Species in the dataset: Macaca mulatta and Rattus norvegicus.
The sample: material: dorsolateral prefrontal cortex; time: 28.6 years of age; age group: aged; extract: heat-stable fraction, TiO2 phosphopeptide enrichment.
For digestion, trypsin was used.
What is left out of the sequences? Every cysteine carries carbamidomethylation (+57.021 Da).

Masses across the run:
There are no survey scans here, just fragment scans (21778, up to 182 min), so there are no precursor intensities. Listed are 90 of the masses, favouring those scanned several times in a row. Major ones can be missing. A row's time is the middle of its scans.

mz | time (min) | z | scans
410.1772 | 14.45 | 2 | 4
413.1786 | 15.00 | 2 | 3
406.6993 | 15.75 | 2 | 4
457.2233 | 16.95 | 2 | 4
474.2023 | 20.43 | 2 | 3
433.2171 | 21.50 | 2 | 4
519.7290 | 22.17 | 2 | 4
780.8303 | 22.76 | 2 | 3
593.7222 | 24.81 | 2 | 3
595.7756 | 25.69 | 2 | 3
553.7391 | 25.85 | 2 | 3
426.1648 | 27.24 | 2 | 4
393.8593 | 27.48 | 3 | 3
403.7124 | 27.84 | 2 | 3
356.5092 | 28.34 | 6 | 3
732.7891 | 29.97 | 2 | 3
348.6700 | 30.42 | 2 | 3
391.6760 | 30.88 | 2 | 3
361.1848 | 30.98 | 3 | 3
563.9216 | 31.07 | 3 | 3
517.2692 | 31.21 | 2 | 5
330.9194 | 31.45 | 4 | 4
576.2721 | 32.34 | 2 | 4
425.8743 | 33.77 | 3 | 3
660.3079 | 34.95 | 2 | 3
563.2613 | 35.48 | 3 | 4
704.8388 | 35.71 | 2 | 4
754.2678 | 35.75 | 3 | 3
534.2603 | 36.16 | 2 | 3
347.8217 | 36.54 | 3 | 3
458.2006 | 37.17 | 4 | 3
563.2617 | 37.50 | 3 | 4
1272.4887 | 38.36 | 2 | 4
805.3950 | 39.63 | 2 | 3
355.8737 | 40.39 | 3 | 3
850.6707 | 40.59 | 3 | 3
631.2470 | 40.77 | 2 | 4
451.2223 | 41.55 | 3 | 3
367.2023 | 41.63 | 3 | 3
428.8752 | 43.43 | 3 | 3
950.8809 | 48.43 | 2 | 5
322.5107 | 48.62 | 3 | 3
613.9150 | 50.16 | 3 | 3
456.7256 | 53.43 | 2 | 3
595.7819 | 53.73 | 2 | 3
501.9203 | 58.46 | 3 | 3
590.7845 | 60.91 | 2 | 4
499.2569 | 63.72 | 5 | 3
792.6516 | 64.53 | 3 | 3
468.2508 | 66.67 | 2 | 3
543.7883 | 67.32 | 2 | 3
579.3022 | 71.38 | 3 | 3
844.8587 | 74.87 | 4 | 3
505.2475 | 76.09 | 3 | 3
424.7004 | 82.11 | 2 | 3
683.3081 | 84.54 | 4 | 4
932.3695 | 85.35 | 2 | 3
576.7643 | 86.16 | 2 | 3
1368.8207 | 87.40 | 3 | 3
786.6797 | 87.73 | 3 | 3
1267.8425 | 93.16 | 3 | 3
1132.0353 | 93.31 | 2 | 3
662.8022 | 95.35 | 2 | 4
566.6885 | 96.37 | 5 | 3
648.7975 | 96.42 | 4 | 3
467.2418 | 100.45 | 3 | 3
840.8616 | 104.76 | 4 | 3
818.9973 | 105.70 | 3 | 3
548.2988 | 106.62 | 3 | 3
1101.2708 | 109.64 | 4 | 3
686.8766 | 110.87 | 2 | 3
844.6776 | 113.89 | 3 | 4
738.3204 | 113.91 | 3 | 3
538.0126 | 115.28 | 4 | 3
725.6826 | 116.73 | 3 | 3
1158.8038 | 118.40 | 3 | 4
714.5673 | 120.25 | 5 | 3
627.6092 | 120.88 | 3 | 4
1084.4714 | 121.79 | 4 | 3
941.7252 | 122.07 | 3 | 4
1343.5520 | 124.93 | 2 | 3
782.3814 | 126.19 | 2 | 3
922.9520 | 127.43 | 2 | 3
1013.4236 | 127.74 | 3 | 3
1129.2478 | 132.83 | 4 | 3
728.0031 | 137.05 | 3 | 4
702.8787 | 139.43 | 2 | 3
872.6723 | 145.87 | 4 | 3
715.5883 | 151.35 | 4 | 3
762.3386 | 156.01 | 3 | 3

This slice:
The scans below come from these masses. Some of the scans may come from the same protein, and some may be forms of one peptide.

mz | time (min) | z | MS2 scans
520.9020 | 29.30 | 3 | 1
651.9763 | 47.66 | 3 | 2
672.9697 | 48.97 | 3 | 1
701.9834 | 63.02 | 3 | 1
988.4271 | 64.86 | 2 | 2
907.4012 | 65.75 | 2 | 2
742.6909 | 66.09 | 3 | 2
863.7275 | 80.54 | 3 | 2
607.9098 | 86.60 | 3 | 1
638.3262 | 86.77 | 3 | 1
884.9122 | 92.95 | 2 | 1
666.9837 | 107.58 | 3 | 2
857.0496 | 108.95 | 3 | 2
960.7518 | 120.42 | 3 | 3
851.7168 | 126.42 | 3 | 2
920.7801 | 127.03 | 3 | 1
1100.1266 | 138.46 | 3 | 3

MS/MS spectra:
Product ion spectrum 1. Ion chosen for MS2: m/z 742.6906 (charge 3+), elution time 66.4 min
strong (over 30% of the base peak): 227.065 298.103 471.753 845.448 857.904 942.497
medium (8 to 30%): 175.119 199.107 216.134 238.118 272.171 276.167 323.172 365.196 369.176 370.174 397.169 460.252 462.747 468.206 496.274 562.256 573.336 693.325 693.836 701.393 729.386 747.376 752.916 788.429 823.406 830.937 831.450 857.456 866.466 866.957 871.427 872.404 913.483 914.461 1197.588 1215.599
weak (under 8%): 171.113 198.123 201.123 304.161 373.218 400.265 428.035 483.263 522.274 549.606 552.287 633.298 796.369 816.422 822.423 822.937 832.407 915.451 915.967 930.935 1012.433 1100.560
Marked peaks:
175.119,y_1
272.171,y_2
373.218,y_3
460.252,y_4
573.336,y_5
701.393,y_6
788.429,y_7
845.448,y_8
942.497,y_9
471.753,y_9²⁺
522.274,y_10²⁺
1100.560,y_11
216.134,b_2
1012.433,b_10
462.747,y_9-H2O²⁺
1197.588,y_12-NH3
198.123,b_2-H2O
199.107,b_2-NH3
914.461,b_10-H3PO4
370.174,int(NGTP)
Assignment: SKS[Phospho]PASTSSVNGTPGSQLSTPR (50%) or SKSPAS[Phospho]TSSVNGTPGSQLSTPR (10%) or SKSPASTS[Phospho]SVNGTPGSQLSTPR (10%) or SKSPASTSS[Phospho]VNGTPGSQLSTPR (5%) or other (25%)
Too few site-determining ions to place the modification firmly.
From: Doublecortin like kinase 1 (DCLK1, F6YFH3), if the peptide is right

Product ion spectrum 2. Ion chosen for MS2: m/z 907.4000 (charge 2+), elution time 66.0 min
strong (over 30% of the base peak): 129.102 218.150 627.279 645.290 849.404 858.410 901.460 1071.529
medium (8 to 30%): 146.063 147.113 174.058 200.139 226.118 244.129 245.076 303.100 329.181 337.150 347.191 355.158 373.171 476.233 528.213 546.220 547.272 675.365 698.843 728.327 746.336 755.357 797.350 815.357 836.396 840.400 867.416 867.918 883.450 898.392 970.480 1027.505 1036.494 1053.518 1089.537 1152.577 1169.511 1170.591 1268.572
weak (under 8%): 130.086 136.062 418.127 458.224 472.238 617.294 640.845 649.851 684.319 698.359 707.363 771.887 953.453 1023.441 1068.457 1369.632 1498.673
Marked peaks:
147.113,y_1
218.150,y_2
347.191,y_3
476.233,y_4
547.272,y_5
675.365,y_6
901.460,y_8
1068.457,y_9
1169.511,y_10
1268.572,y_11
698.843,y_12²⁺
174.058,b_1
303.100,b_2
418.127,b_3
546.220,b_4
645.290,b_5
746.336,b_6
129.102,y_1-H2O
130.086,y_1-NH3
200.139,y_2-H2O
329.181,y_3-H2O
458.224,y_4-H2O
883.450,y_8-H2O
970.480,y_9-H3PO4
1071.529,y_10-H3PO4
1170.591,y_11-H3PO4
649.851,y_12-H3PO4²⁺
707.363,y_13-H3PO4²⁺
771.887,y_14-H3PO4²⁺
528.213,b_4-H2O
627.279,b_5-H2O
728.327,b_6-H2O
815.357,b_7-H3PO4
1369.632,b_12-H3PO4
1498.673,b_13-H3PO4
146.063,a_1
617.294,a_5
858.410,p-H3PO4²⁺
898.392,p-H2O²⁺
244.129,int(DK)
245.076,int(ED)
355.158,int(EDK-H2O)
373.171,int(EDK)
472.238,int(EDKV)
684.319,int(PEKAEE)
Assignment: [Acetyl]-MEDKVTS[Phospho]PEKAEEAK (99%)
From: cAMP-regulated phosphoprotein 19 (Arpp19, Q712U5, Rattus norvegicus)

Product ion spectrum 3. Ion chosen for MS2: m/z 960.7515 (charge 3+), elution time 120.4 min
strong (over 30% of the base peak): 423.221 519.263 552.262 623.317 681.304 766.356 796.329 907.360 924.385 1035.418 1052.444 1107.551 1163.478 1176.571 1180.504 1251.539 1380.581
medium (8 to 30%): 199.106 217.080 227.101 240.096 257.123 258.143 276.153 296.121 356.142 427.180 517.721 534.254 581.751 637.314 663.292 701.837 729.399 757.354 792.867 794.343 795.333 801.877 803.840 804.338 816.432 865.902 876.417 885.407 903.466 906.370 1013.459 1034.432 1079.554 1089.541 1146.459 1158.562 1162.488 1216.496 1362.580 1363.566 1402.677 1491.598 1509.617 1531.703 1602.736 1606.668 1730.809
Marked peaks:
276.153,y_2
423.221,y_3
552.262,y_4
681.304,y_5
796.329,y_6
924.385,y_7
1052.444,y_8
1180.504,y_9
1251.539,y_10
1380.581,y_11
1509.617,y_12
1606.668,y_13
803.840,y_13²⁺
519.263,b_5
729.399,b_7
816.432,b_8
903.466,b_9
1107.551,b_11
258.143,y_2-H2O
534.254,y_4-H2O
663.292,y_5-H2O
906.370,y_7-H2O
907.360,y_7-NH3
1034.432,y_8-H2O
1035.418,y_8-NH3
517.721,y_8-H2O²⁺
1162.488,y_9-H2O
1163.478,y_9-NH3
581.751,y_9-H2O²⁺
1362.580,y_11-H2O
1363.566,y_11-NH3
795.333,y_13-NH3²⁺
1089.541,b_11-H2O
1176.571,b_12-H3PO4
637.314,b_13-H3PO4²⁺
701.837,b_14-H3PO4²⁺
1531.703,b_15-H3PO4
766.356,b_15-H3PO4²⁺
1602.736,b_16-H3PO4
801.877,b_16-H3PO4²⁺
1730.809,b_17-H3PO4
865.902,b_17-H3PO4²⁺
1079.554,a_11
199.106,int(PE-CO)
227.101,int(PE)
257.123,int(QQ)
356.142,int(PEE)
427.180,int(PEEA)
804.338,y_13²⁺ isotope
Assignment: GFGTRPLSSGFS[Phospho]PEEAQQQDEEFEK (98%)
From: Tankyrase 1 binding protein 1 (TNKS1BP1, F7E0V9)

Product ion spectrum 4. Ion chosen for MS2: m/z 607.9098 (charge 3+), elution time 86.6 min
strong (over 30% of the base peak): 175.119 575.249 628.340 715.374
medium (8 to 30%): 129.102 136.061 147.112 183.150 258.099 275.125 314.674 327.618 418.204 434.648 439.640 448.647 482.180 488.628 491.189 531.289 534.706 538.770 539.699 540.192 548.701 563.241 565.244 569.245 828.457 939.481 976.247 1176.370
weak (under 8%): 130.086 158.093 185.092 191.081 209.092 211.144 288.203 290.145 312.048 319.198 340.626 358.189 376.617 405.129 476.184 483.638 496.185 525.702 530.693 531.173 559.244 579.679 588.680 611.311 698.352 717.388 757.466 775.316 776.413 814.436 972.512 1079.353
Marked peaks: no ion series assigned
Assignment: no reliable match

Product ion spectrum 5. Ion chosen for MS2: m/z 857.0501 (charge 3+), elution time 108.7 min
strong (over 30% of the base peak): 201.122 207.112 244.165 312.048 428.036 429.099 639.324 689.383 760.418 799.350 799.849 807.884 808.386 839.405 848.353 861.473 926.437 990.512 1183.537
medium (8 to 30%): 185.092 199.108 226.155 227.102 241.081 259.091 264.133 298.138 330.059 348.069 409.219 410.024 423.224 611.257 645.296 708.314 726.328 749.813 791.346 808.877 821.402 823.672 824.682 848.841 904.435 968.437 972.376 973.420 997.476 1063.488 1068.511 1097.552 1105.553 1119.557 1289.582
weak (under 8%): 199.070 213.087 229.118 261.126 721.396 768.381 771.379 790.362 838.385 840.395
Marked peaks:
244.165,y_2
689.383,y_7
760.418,y_8
861.473,y_9
990.512,y_10
1119.557,y_11
708.314,b_6
821.402,b_7
968.437,b_8
226.155,y_2-H2O
904.435,b_8-CH4SO
207.112,a_2
Assignment: SFSKEELM[Oxidation]SS[Phospho]DLEETAGSTSLPK (45%) or SFSKEELM[Oxidation]S[Phospho]SDLEETAGSTSLPK (40%)
Too few site-determining ions to place the modification firmly.
From: Nucleolar protein 56 (NOP56, F6R553)

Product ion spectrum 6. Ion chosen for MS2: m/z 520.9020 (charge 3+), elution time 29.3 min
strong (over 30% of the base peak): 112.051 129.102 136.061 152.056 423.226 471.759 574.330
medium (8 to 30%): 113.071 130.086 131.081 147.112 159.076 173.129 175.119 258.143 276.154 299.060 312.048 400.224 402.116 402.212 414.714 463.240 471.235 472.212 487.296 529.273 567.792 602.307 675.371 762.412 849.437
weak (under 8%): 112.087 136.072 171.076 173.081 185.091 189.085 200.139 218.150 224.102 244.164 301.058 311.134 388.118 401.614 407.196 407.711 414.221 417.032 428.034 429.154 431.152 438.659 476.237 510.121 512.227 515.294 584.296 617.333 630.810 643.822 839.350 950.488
Marked peaks:
147.112,y_1
244.164,y_2
487.296,y_4
574.330,y_5
675.371,y_6
762.412,y_7
849.437,y_8
950.488,y_9
567.792,y_11²⁺
159.076,b_2
129.102,y_1-H2O
130.086,y_1-NH3
602.307,y_12-H3PO4²⁺
131.081,a_2
112.087,Imm-R-NH3
Assignment: ASTS[Phospho]PSTSSTSSRPK (95%)
From: Phosphatase and actin regulator (PHACTR2, F7GEF0)

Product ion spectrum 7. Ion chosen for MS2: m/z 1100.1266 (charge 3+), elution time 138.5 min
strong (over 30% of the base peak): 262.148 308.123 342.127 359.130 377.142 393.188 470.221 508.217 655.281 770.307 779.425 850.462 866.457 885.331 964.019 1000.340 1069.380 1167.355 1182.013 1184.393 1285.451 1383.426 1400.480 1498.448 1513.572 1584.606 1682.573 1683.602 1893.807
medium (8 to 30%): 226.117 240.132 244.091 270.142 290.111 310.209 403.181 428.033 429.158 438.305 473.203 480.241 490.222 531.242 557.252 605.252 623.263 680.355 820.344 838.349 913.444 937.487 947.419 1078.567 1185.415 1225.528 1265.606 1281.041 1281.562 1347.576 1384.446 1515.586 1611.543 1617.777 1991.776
Marked peaks:
262.148,y_2
393.188,y_3
508.217,y_4
655.281,y_5
770.307,y_6
885.331,y_7
1167.355,y_9
1383.426,y_11
1498.448,y_12
1611.543,y_13
1682.573,y_14
1991.776,y_17
308.123,b_3
623.263,b_6
838.349,b_8
1069.380,y_9-H3PO4
1285.451,y_11-H3PO4
1400.480,y_12-H3PO4
1513.572,y_13-H3PO4
1584.606,y_14-H3PO4
1893.807,y_17-H3PO4
1182.013,y_21-H3PO4²⁺
1225.528,y_22-H3PO4²⁺
290.111,b_3-H2O
377.142,b_4-H2O
490.222,b_5-H2O
605.252,b_6-H2O
820.344,b_8-H2O
244.091,int(DQ)
310.209,int(PLV)
342.127,int(PDE)
403.181,int(SSLD)
429.158,int(SPDE)
438.305,int(KPLV)
470.221,int(PDEK)
680.355,int(PDEKPL)
Assignment: GYSSLDQSPDEKPLVALDTDS[Phospho]DDDFDMSR (99%)
From: Family with sequence similarity 219 member A (FAM219A, F7HCD2)

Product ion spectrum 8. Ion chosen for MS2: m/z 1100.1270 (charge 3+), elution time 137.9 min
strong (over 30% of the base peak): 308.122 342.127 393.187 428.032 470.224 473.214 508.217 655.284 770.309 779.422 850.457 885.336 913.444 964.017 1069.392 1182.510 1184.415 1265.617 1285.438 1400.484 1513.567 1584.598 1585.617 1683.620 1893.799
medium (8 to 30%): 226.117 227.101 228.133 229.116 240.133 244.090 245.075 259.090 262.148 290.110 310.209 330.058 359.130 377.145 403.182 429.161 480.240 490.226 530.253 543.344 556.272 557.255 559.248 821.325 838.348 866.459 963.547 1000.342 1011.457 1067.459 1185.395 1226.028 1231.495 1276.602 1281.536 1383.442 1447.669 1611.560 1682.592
Same precursor as scan 7. Recurring here: that scan's y_3, y_4, y_5, y_6, y_7, y_11, y_13 and y_14.
Marked peaks:
262.148,y_2
393.187,y_3
508.217,y_4
655.284,y_5
770.309,y_6
885.336,y_7
1383.442,y_11
1611.560,y_13
1682.592,y_14
308.122,b_3
838.348,b_8
1069.392,y_9-H3PO4
1184.415,y_10-H3PO4
1285.438,y_11-H3PO4
1400.484,y_12-H3PO4
1513.567,y_13-H3PO4
1584.598,y_14-H3PO4
1893.799,y_17-H3PO4
1011.457,y_18-H3PO4²⁺
290.110,b_3-H2O
377.145,b_4-H2O
490.226,b_5-H2O
821.325,b_8-NH3
1067.459,p-H3PO4³⁺
229.116,int(LD)
244.090,int(DQ)
245.075,int(DE)
310.209,int(PLV)
342.127,int(PDE)
403.182,int(SSLD)
429.161,int(SPDE)
470.224,int(PDEK)
Assignment: GYSSLDQSPDEKPLVALDTDS[Phospho]DDDFDMSR (99%)
From: Family with sequence similarity 219 member A (FAM219A, F7HCD2)

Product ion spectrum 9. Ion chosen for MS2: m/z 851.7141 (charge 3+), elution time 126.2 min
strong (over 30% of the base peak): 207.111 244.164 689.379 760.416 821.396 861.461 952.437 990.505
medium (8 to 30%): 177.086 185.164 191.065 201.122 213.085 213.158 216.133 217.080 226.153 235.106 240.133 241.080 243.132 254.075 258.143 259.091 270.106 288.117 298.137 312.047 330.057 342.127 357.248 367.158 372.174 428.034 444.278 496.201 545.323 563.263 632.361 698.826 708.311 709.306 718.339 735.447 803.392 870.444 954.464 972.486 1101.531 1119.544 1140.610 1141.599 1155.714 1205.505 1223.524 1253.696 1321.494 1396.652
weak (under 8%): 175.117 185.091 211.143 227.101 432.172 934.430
Marked peaks:
244.164,y_2
357.248,y_3
444.278,y_4
545.323,y_5
632.361,y_6
689.379,y_7
760.416,y_8
861.461,y_9
990.505,y_10
1119.544,y_11
235.106,b_2
708.311,b_6
821.396,b_7
952.437,b_8
1321.494,b_11
226.153,y_2-H2O
972.486,y_10-H2O
1101.531,y_11-H2O
803.392,b_7-H2O
934.430,b_8-H2O
1223.524,b_11-H3PO4
207.111,a_2
201.122,int(SL)
211.143,int(LP)
216.133,int(SK)
240.133,int(KE-H2O)
241.080,int(EE-H2O)
243.132,int(EL)
258.143,int(KE)
259.091,int(EE)
372.174,int(EEL)
Assignment: SFSKEELMSS[Phospho]DLEETAGSTSLPK (55%) or SFSKEELMS[Phospho]SDLEETAGSTSLPK (40%)
Too few site-determining ions to place the modification firmly.
From: Nucleolar protein 56 (NOP56, F6R553)

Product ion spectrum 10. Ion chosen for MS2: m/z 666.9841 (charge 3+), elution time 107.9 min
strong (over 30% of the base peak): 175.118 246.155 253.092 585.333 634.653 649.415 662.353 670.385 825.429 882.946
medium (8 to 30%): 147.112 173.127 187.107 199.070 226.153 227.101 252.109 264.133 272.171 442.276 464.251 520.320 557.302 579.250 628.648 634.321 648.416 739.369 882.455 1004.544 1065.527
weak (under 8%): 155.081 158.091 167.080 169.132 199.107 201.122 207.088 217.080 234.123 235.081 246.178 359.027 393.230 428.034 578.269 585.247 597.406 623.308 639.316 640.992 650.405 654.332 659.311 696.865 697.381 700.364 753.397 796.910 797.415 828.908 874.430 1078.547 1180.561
Marked peaks:
175.118,y_1
246.155,y_2
585.333,y_5
700.364,y_6
464.251,y_8²⁺
662.353,y_12²⁺
874.430,y_16²⁺
252.109,b_2
158.091,y_1-NH3
696.865,y_13-H3PO4²⁺
753.397,y_14-H3PO4²⁺
796.910,y_15-H3PO4²⁺
825.429,y_16-H3PO4²⁺
882.455,y_17-H3PO4²⁺
235.081,b_2-NH3
578.269,b_6-H3PO4
634.321,p-H3PO4³⁺
155.081,int(PG)
173.127,int(SL-CO)
201.122,int(SL)
634.653,p-H3PO4³⁺ isotope
797.415,y_15-H3PO4²⁺ isotope
Assignment: HNGSLS[Phospho]PGLEARDPLEAR (98%)
From: Tankyrase 1 binding protein 1 (TNKS1BP1, F7E0V9)

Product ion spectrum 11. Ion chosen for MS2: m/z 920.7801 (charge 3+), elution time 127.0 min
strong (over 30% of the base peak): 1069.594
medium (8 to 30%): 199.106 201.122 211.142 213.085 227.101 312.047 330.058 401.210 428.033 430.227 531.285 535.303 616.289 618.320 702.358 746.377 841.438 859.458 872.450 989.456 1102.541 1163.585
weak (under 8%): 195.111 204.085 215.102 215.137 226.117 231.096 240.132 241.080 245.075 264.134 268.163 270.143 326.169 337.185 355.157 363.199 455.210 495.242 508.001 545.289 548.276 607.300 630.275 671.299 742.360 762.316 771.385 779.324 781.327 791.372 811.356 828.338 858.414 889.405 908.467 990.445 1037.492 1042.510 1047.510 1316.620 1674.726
Marked peaks:
363.199,y_3
531.285,y_5
618.320,y_6
746.377,y_7
859.458,y_8
430.227,y_8²⁺
1069.594,y_10
535.303,y_10²⁺
841.438,y_8-H2O
199.106,int(PT)
201.122,int(SL)
211.142,int(LP)
215.137,int(LT)
226.117,int(QP)
Assignment: SSQPHS[Phospho]PTSSLTSGGSLPLLQSPASTR (15%) or SSQPHSPTSSLTSGGS[Phospho]LPLLQSPASTR (10%) or S[Phospho]SQPHSPTSSLTSGGSLPLLQSPASTR (10%) or SSQPHSPTSSLTS[Phospho]GGSLPLLQSPASTR (10%) or other (55%)
Too few site-determining ions to place the modification firmly.
From: Angiomotin (AMOT, F6WTL5), if the peptide is right

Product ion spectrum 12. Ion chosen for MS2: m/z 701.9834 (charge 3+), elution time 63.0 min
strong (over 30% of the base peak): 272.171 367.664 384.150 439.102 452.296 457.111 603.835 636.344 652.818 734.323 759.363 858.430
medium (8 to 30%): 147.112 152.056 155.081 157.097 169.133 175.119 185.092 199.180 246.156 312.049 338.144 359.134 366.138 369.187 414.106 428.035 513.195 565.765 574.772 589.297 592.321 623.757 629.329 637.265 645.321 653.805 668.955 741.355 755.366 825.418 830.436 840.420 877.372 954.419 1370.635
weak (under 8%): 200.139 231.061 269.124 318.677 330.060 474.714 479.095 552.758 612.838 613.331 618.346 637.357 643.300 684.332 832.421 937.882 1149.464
Marked peaks:
175.119,y_1
272.171,y_2
637.265,y_5
734.323,y_6
367.664,y_6²⁺
1149.464,y_11
623.757,y_12²⁺
645.321,b_7
759.363,b_9
858.430,b_10
636.344,y_6-H3PO4
318.677,y_6-H3PO4²⁺
574.772,y_12-H3PO4²⁺
652.818,y_14-H3PO4²⁺
684.332,b_8-H2O
741.355,b_9-H2O
840.420,b_10-H2O
830.436,a_10
269.124,int(PGGG)
384.150,int(PGGGD)
513.195,int(PGGGDE)
Assignment: KSSEGGVGGVPGGGDEPPTS[Phospho]PR (85%) or KSSEGGVGGVPGGGDEPPT[Phospho]SPR (5%)
Too few site-determining ions to place the modification firmly.
From: Insulin receptor substrate 2 (IRS2, F7DE94)

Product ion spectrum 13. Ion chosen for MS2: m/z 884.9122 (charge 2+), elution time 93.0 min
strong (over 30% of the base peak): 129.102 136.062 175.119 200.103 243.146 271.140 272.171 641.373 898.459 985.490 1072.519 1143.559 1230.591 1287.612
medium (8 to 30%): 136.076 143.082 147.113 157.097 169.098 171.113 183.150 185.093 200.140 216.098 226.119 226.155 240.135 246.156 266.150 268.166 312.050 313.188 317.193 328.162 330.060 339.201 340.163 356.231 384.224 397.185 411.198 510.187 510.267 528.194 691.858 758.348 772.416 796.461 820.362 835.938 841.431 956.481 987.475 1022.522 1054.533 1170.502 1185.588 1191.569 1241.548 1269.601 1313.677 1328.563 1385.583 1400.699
Marked peaks:
175.119,y_1
246.156,y_2
317.193,y_3
641.373,y_6
772.416,y_7
1170.502,y_11
1328.563,y_13
1385.583,y_14
143.082,b_2
200.103,b_3
271.140,b_4
384.224,b_5
841.431,y_8-H3PO4
898.459,y_9-H3PO4
985.490,y_10-H3PO4
1072.519,y_11-H3PO4
1143.559,y_12-H3PO4
1230.591,y_13-H3PO4
1287.612,y_14-H3PO4
1400.699,y_15-H3PO4
510.267,b_7-H2O
243.146,a_4
356.231,a_5
171.113,int(LG)
216.098,int(GSA)
313.188,int(AGAL)
Assignment: AAGALGSASSGS[Phospho]MPNLAAR (90%)
From: FERM domain containing 4A (FRMD4A, A0A1D5Q0R4)

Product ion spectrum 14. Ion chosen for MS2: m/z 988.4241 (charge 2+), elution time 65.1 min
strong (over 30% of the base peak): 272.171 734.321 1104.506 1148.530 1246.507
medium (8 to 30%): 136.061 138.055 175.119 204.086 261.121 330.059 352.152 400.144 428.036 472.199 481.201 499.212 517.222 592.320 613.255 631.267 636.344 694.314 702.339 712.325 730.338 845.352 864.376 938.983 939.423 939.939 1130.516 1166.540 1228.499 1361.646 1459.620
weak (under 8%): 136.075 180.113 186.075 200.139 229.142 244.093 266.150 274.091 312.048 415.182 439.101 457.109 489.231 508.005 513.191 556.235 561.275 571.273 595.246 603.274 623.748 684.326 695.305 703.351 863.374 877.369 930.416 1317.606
Compared with scan 12, this peptide measures about 128.09 Da lighter. The peaks in common include that scan's y_1, y_2 and y_6. Moved by the same mass: scan 12's b_7 to 517.222 (b_6 here), b_9 to 631.267 (b_8 here), b_10 to 730.338 (b_9 here).
Marked peaks:
175.119,y_1
272.171,y_2
734.321,y_6
1246.507,y_12
1459.620,y_15
517.222,b_6
631.267,b_8
730.338,b_9
636.344,y_6-H3PO4
845.352,y_7-H2O
1148.530,y_12-H3PO4
1228.499,y_12-H2O
1361.646,y_15-H3PO4
400.144,b_5-H2O
499.212,b_6-H2O
556.235,b_7-H2O
613.255,b_8-H2O
712.325,b_9-H2O
489.231,a_6
603.274,a_8
702.339,a_9
244.093,int(EGG)
513.191,int(PGGGDE)
Assignment: SSEGGVGGVPGGGDEPPTS[Phospho]PR (85%) or other (15%)
From: Insulin receptor substrate 2 (IRS2, F7DE94)

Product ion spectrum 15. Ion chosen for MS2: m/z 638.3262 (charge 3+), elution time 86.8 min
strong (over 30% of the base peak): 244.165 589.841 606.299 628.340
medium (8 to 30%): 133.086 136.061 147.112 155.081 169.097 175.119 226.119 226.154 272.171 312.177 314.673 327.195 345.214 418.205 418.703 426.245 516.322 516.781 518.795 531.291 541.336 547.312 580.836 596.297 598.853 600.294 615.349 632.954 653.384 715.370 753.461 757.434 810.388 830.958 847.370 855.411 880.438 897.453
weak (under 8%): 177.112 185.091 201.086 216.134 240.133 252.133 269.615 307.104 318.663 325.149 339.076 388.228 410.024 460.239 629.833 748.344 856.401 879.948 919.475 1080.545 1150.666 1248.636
Marked peaks:
147.112,y_1
244.165,y_2
345.214,y_3
541.336,y_5
1080.545,y_9
1248.636,y_11
879.948,y_17²⁺
155.081,b_2
252.133,b_3
226.154,y_2-H2O
1150.666,y_11-H3PO4
830.958,y_17-H3PO4²⁺
240.133,int(APA)
Assignment: GPPASSPAPAPKFS[Phospho]PVTPK (99%)
From: Zyxin (ZYX, H9ZDD0)

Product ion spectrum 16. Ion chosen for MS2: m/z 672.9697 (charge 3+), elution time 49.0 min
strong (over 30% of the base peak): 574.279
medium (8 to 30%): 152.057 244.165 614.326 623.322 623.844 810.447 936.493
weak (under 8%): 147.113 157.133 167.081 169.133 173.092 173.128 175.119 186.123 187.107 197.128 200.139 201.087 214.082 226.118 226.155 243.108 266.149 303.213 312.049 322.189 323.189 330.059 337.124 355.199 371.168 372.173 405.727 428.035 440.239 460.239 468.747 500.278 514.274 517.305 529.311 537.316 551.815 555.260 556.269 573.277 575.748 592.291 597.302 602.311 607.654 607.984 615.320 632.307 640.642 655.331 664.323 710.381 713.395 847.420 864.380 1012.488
Marked peaks:
147.113,y_1
244.165,y_2
500.278,y_4
614.326,y_5
713.395,y_6
810.447,y_7
405.727,y_7²⁺
186.123,b_2
226.155,y_2-H2O
355.199,y_3-NH3
597.302,y_5-NH3
440.239,y_8-H3PO4²⁺
936.493,y_9-H3PO4
468.747,y_9-H3PO4²⁺
371.168,int(NQQ)
Assignment: KGS[Phospho]LKNGSMGS[Phospho]PVNQQPK (55%) or KGSLKNGS[Phospho]MGS[Phospho]PVNQQPK (45%)
Too few site-determining ions to place the modification firmly.
From: Family with sequence similarity 219 member A (FAM219A, F7HCD2)

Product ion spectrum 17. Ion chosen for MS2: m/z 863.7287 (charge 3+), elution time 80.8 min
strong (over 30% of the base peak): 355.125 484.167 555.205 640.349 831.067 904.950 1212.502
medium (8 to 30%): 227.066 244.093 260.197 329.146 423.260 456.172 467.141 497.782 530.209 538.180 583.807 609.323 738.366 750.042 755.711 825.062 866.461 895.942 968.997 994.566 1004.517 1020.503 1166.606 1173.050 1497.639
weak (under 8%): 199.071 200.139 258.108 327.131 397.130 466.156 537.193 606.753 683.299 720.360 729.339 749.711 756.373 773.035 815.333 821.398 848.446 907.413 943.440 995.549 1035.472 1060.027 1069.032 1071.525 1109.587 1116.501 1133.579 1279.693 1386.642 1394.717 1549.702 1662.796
Marked peaks:
260.197,y_2
423.260,y_3
609.323,y_5
738.366,y_6
866.461,y_7
994.566,y_8
497.782,y_8²⁺
1109.587,y_9
1166.606,y_10
583.807,y_10²⁺
1279.693,y_11
640.349,y_11²⁺
1394.717,y_12
904.950,y_16²⁺
968.997,y_17²⁺
1004.517,y_18²⁺
1069.032,y_19²⁺
755.711,y_20³⁺
720.360,y_6-H2O
848.446,y_7-H2O
895.942,y_16-H2O²⁺
1060.027,y_19-H2O²⁺
227.066,b_2-H3PO4
355.125,b_3-H3PO4
484.167,b_4-H3PO4
555.205,b_5-H3PO4
683.299,b_6-H3PO4
1212.502,b_11-H3PO4
606.753,b_11-H3PO4²⁺
1497.639,b_14-H3PO4
1116.501,b_20-H3PO4²⁺
1173.050,b_21-H3PO4²⁺
831.067,p-H3PO4³⁺
200.139,int(AK)
244.093,int(DQ)
258.108,int(QE)
329.146,int(QEA)
530.209,int(PSTED)
Assignment: [Acetyl]-S[Phospho]DQEAKPSTEDLGDKKEGEYIK (99%)
From: Small ubiquitin-related modifier 1 (Sumo1, Q5I0H3, Rattus norvegicus)

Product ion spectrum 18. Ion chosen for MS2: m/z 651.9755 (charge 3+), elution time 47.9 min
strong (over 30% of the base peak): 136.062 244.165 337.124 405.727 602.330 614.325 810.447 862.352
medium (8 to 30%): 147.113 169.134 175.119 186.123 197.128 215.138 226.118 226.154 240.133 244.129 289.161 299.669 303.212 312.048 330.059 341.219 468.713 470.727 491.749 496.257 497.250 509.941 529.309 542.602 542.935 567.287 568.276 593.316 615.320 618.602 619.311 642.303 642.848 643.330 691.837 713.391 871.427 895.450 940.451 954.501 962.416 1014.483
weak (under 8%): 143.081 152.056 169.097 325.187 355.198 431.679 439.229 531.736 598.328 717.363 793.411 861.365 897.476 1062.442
Marked peaks:
147.113,y_1
244.165,y_2
614.325,y_5
713.391,y_6
810.447,y_7
405.727,y_7²⁺
897.476,y_8
954.501,y_9
186.123,b_2
226.154,y_2-H2O
355.198,y_3-NH3
169.097,b_2-NH3
619.311,p-H3PO4³⁺
439.229,int(PVNQ)
567.287,int(PVNQQ)
Assignment: KGSLKN[Deamidated]GS[Phospho]M[Oxidation]GSPVNQQPK (70%) or KGS[Phospho]LKNGSM[Oxidation]GSPVNQQPK isolated at M+1 (10%) or KGSLKNGS[Phospho]M[Oxidation]GSPVNQQPK isolated at M+1 (5%)
From: Family with sequence similarity 219 member A (FAM219A, F7HCD2)

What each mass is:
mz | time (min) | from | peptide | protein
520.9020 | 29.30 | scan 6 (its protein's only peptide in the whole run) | ASTS[Phospho]PSTSSTSSRPK | PHACTR2 (rests on one peptide)
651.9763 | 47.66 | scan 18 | KGSLKN[Deamidated]GS[Phospho]M[Oxidation]GSPVNQQPK (modification uncertain) | FAM219A
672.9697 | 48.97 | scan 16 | KGS[Phospho]LKNGSMGS[Phospho]PVNQQPK (site uncertain) | FAM219A
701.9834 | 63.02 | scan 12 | KSSEGGVGGVPGGGDEPPTS[Phospho]PR (site uncertain) | IRS2
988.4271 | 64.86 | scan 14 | SSEGGVGGVPGGGDEPPTS[Phospho]PR | IRS2
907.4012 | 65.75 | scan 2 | [Acetyl]-MEDKVTS[Phospho]PEKAEEAK | Arpp19
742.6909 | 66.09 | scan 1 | SKS[Phospho]PASTSSVNGTPGSQLSTPR (uncertain) | DCLK1, if the peptide is right
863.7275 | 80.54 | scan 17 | [Acetyl]-S[Phospho]DQEAKPSTEDLGDKKEGEYIK | Sumo1
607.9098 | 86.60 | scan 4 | not assigned | -
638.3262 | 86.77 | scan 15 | GPPASSPAPAPKFS[Phospho]PVTPK | ZYX
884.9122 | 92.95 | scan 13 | AAGALGSASSGS[Phospho]MPNLAAR | FRMD4A
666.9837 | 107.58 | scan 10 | HNGSLS[Phospho]PGLEARDPLEAR | TNKS1BP1
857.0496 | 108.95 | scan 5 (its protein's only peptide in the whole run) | SFSKEELM[Oxidation]SS[Phospho]DLEETAGSTSLPK (site uncertain) | NOP56 (rests on one peptide)
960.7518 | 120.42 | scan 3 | GFGTRPLSSGFS[Phospho]PEEAQQQDEEFEK | TNKS1BP1
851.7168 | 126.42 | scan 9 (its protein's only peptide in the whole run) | SFSKEELMSS[Phospho]DLEETAGSTSLPK (site uncertain) | NOP56 (rests on one peptide)
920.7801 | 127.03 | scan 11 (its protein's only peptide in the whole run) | SSQPHS[Phospho]PTSSLTSGGSLPLLQSPASTR (only a guess) | AMOT, if the peptide is right (rests on one peptide)
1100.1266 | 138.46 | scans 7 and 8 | GYSSLDQSPDEKPLVALDTDS[Phospho]DDDFDMSR | FAM219A

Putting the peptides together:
- Scans 3 and 10: 2 peptides of Tankyrase 1 binding protein 1 (TNKS1BP1, F7E0V9). These scans cover residues 978-1002 and 1382-1399 of its 1731 residues.
- Scans 7, 8, 16 and 18: 2 peptides of Family with sequence similarity 219 member A (FAM219A, F7HCD2). These scans cover residues 62-79 and 95-123 of its 185 residues.
- Scans 12 and 14: 2 peptides of Insulin receptor substrate 2 (IRS2, F7DE94). These scans cover residues 1179-1200 of its 1394 residues.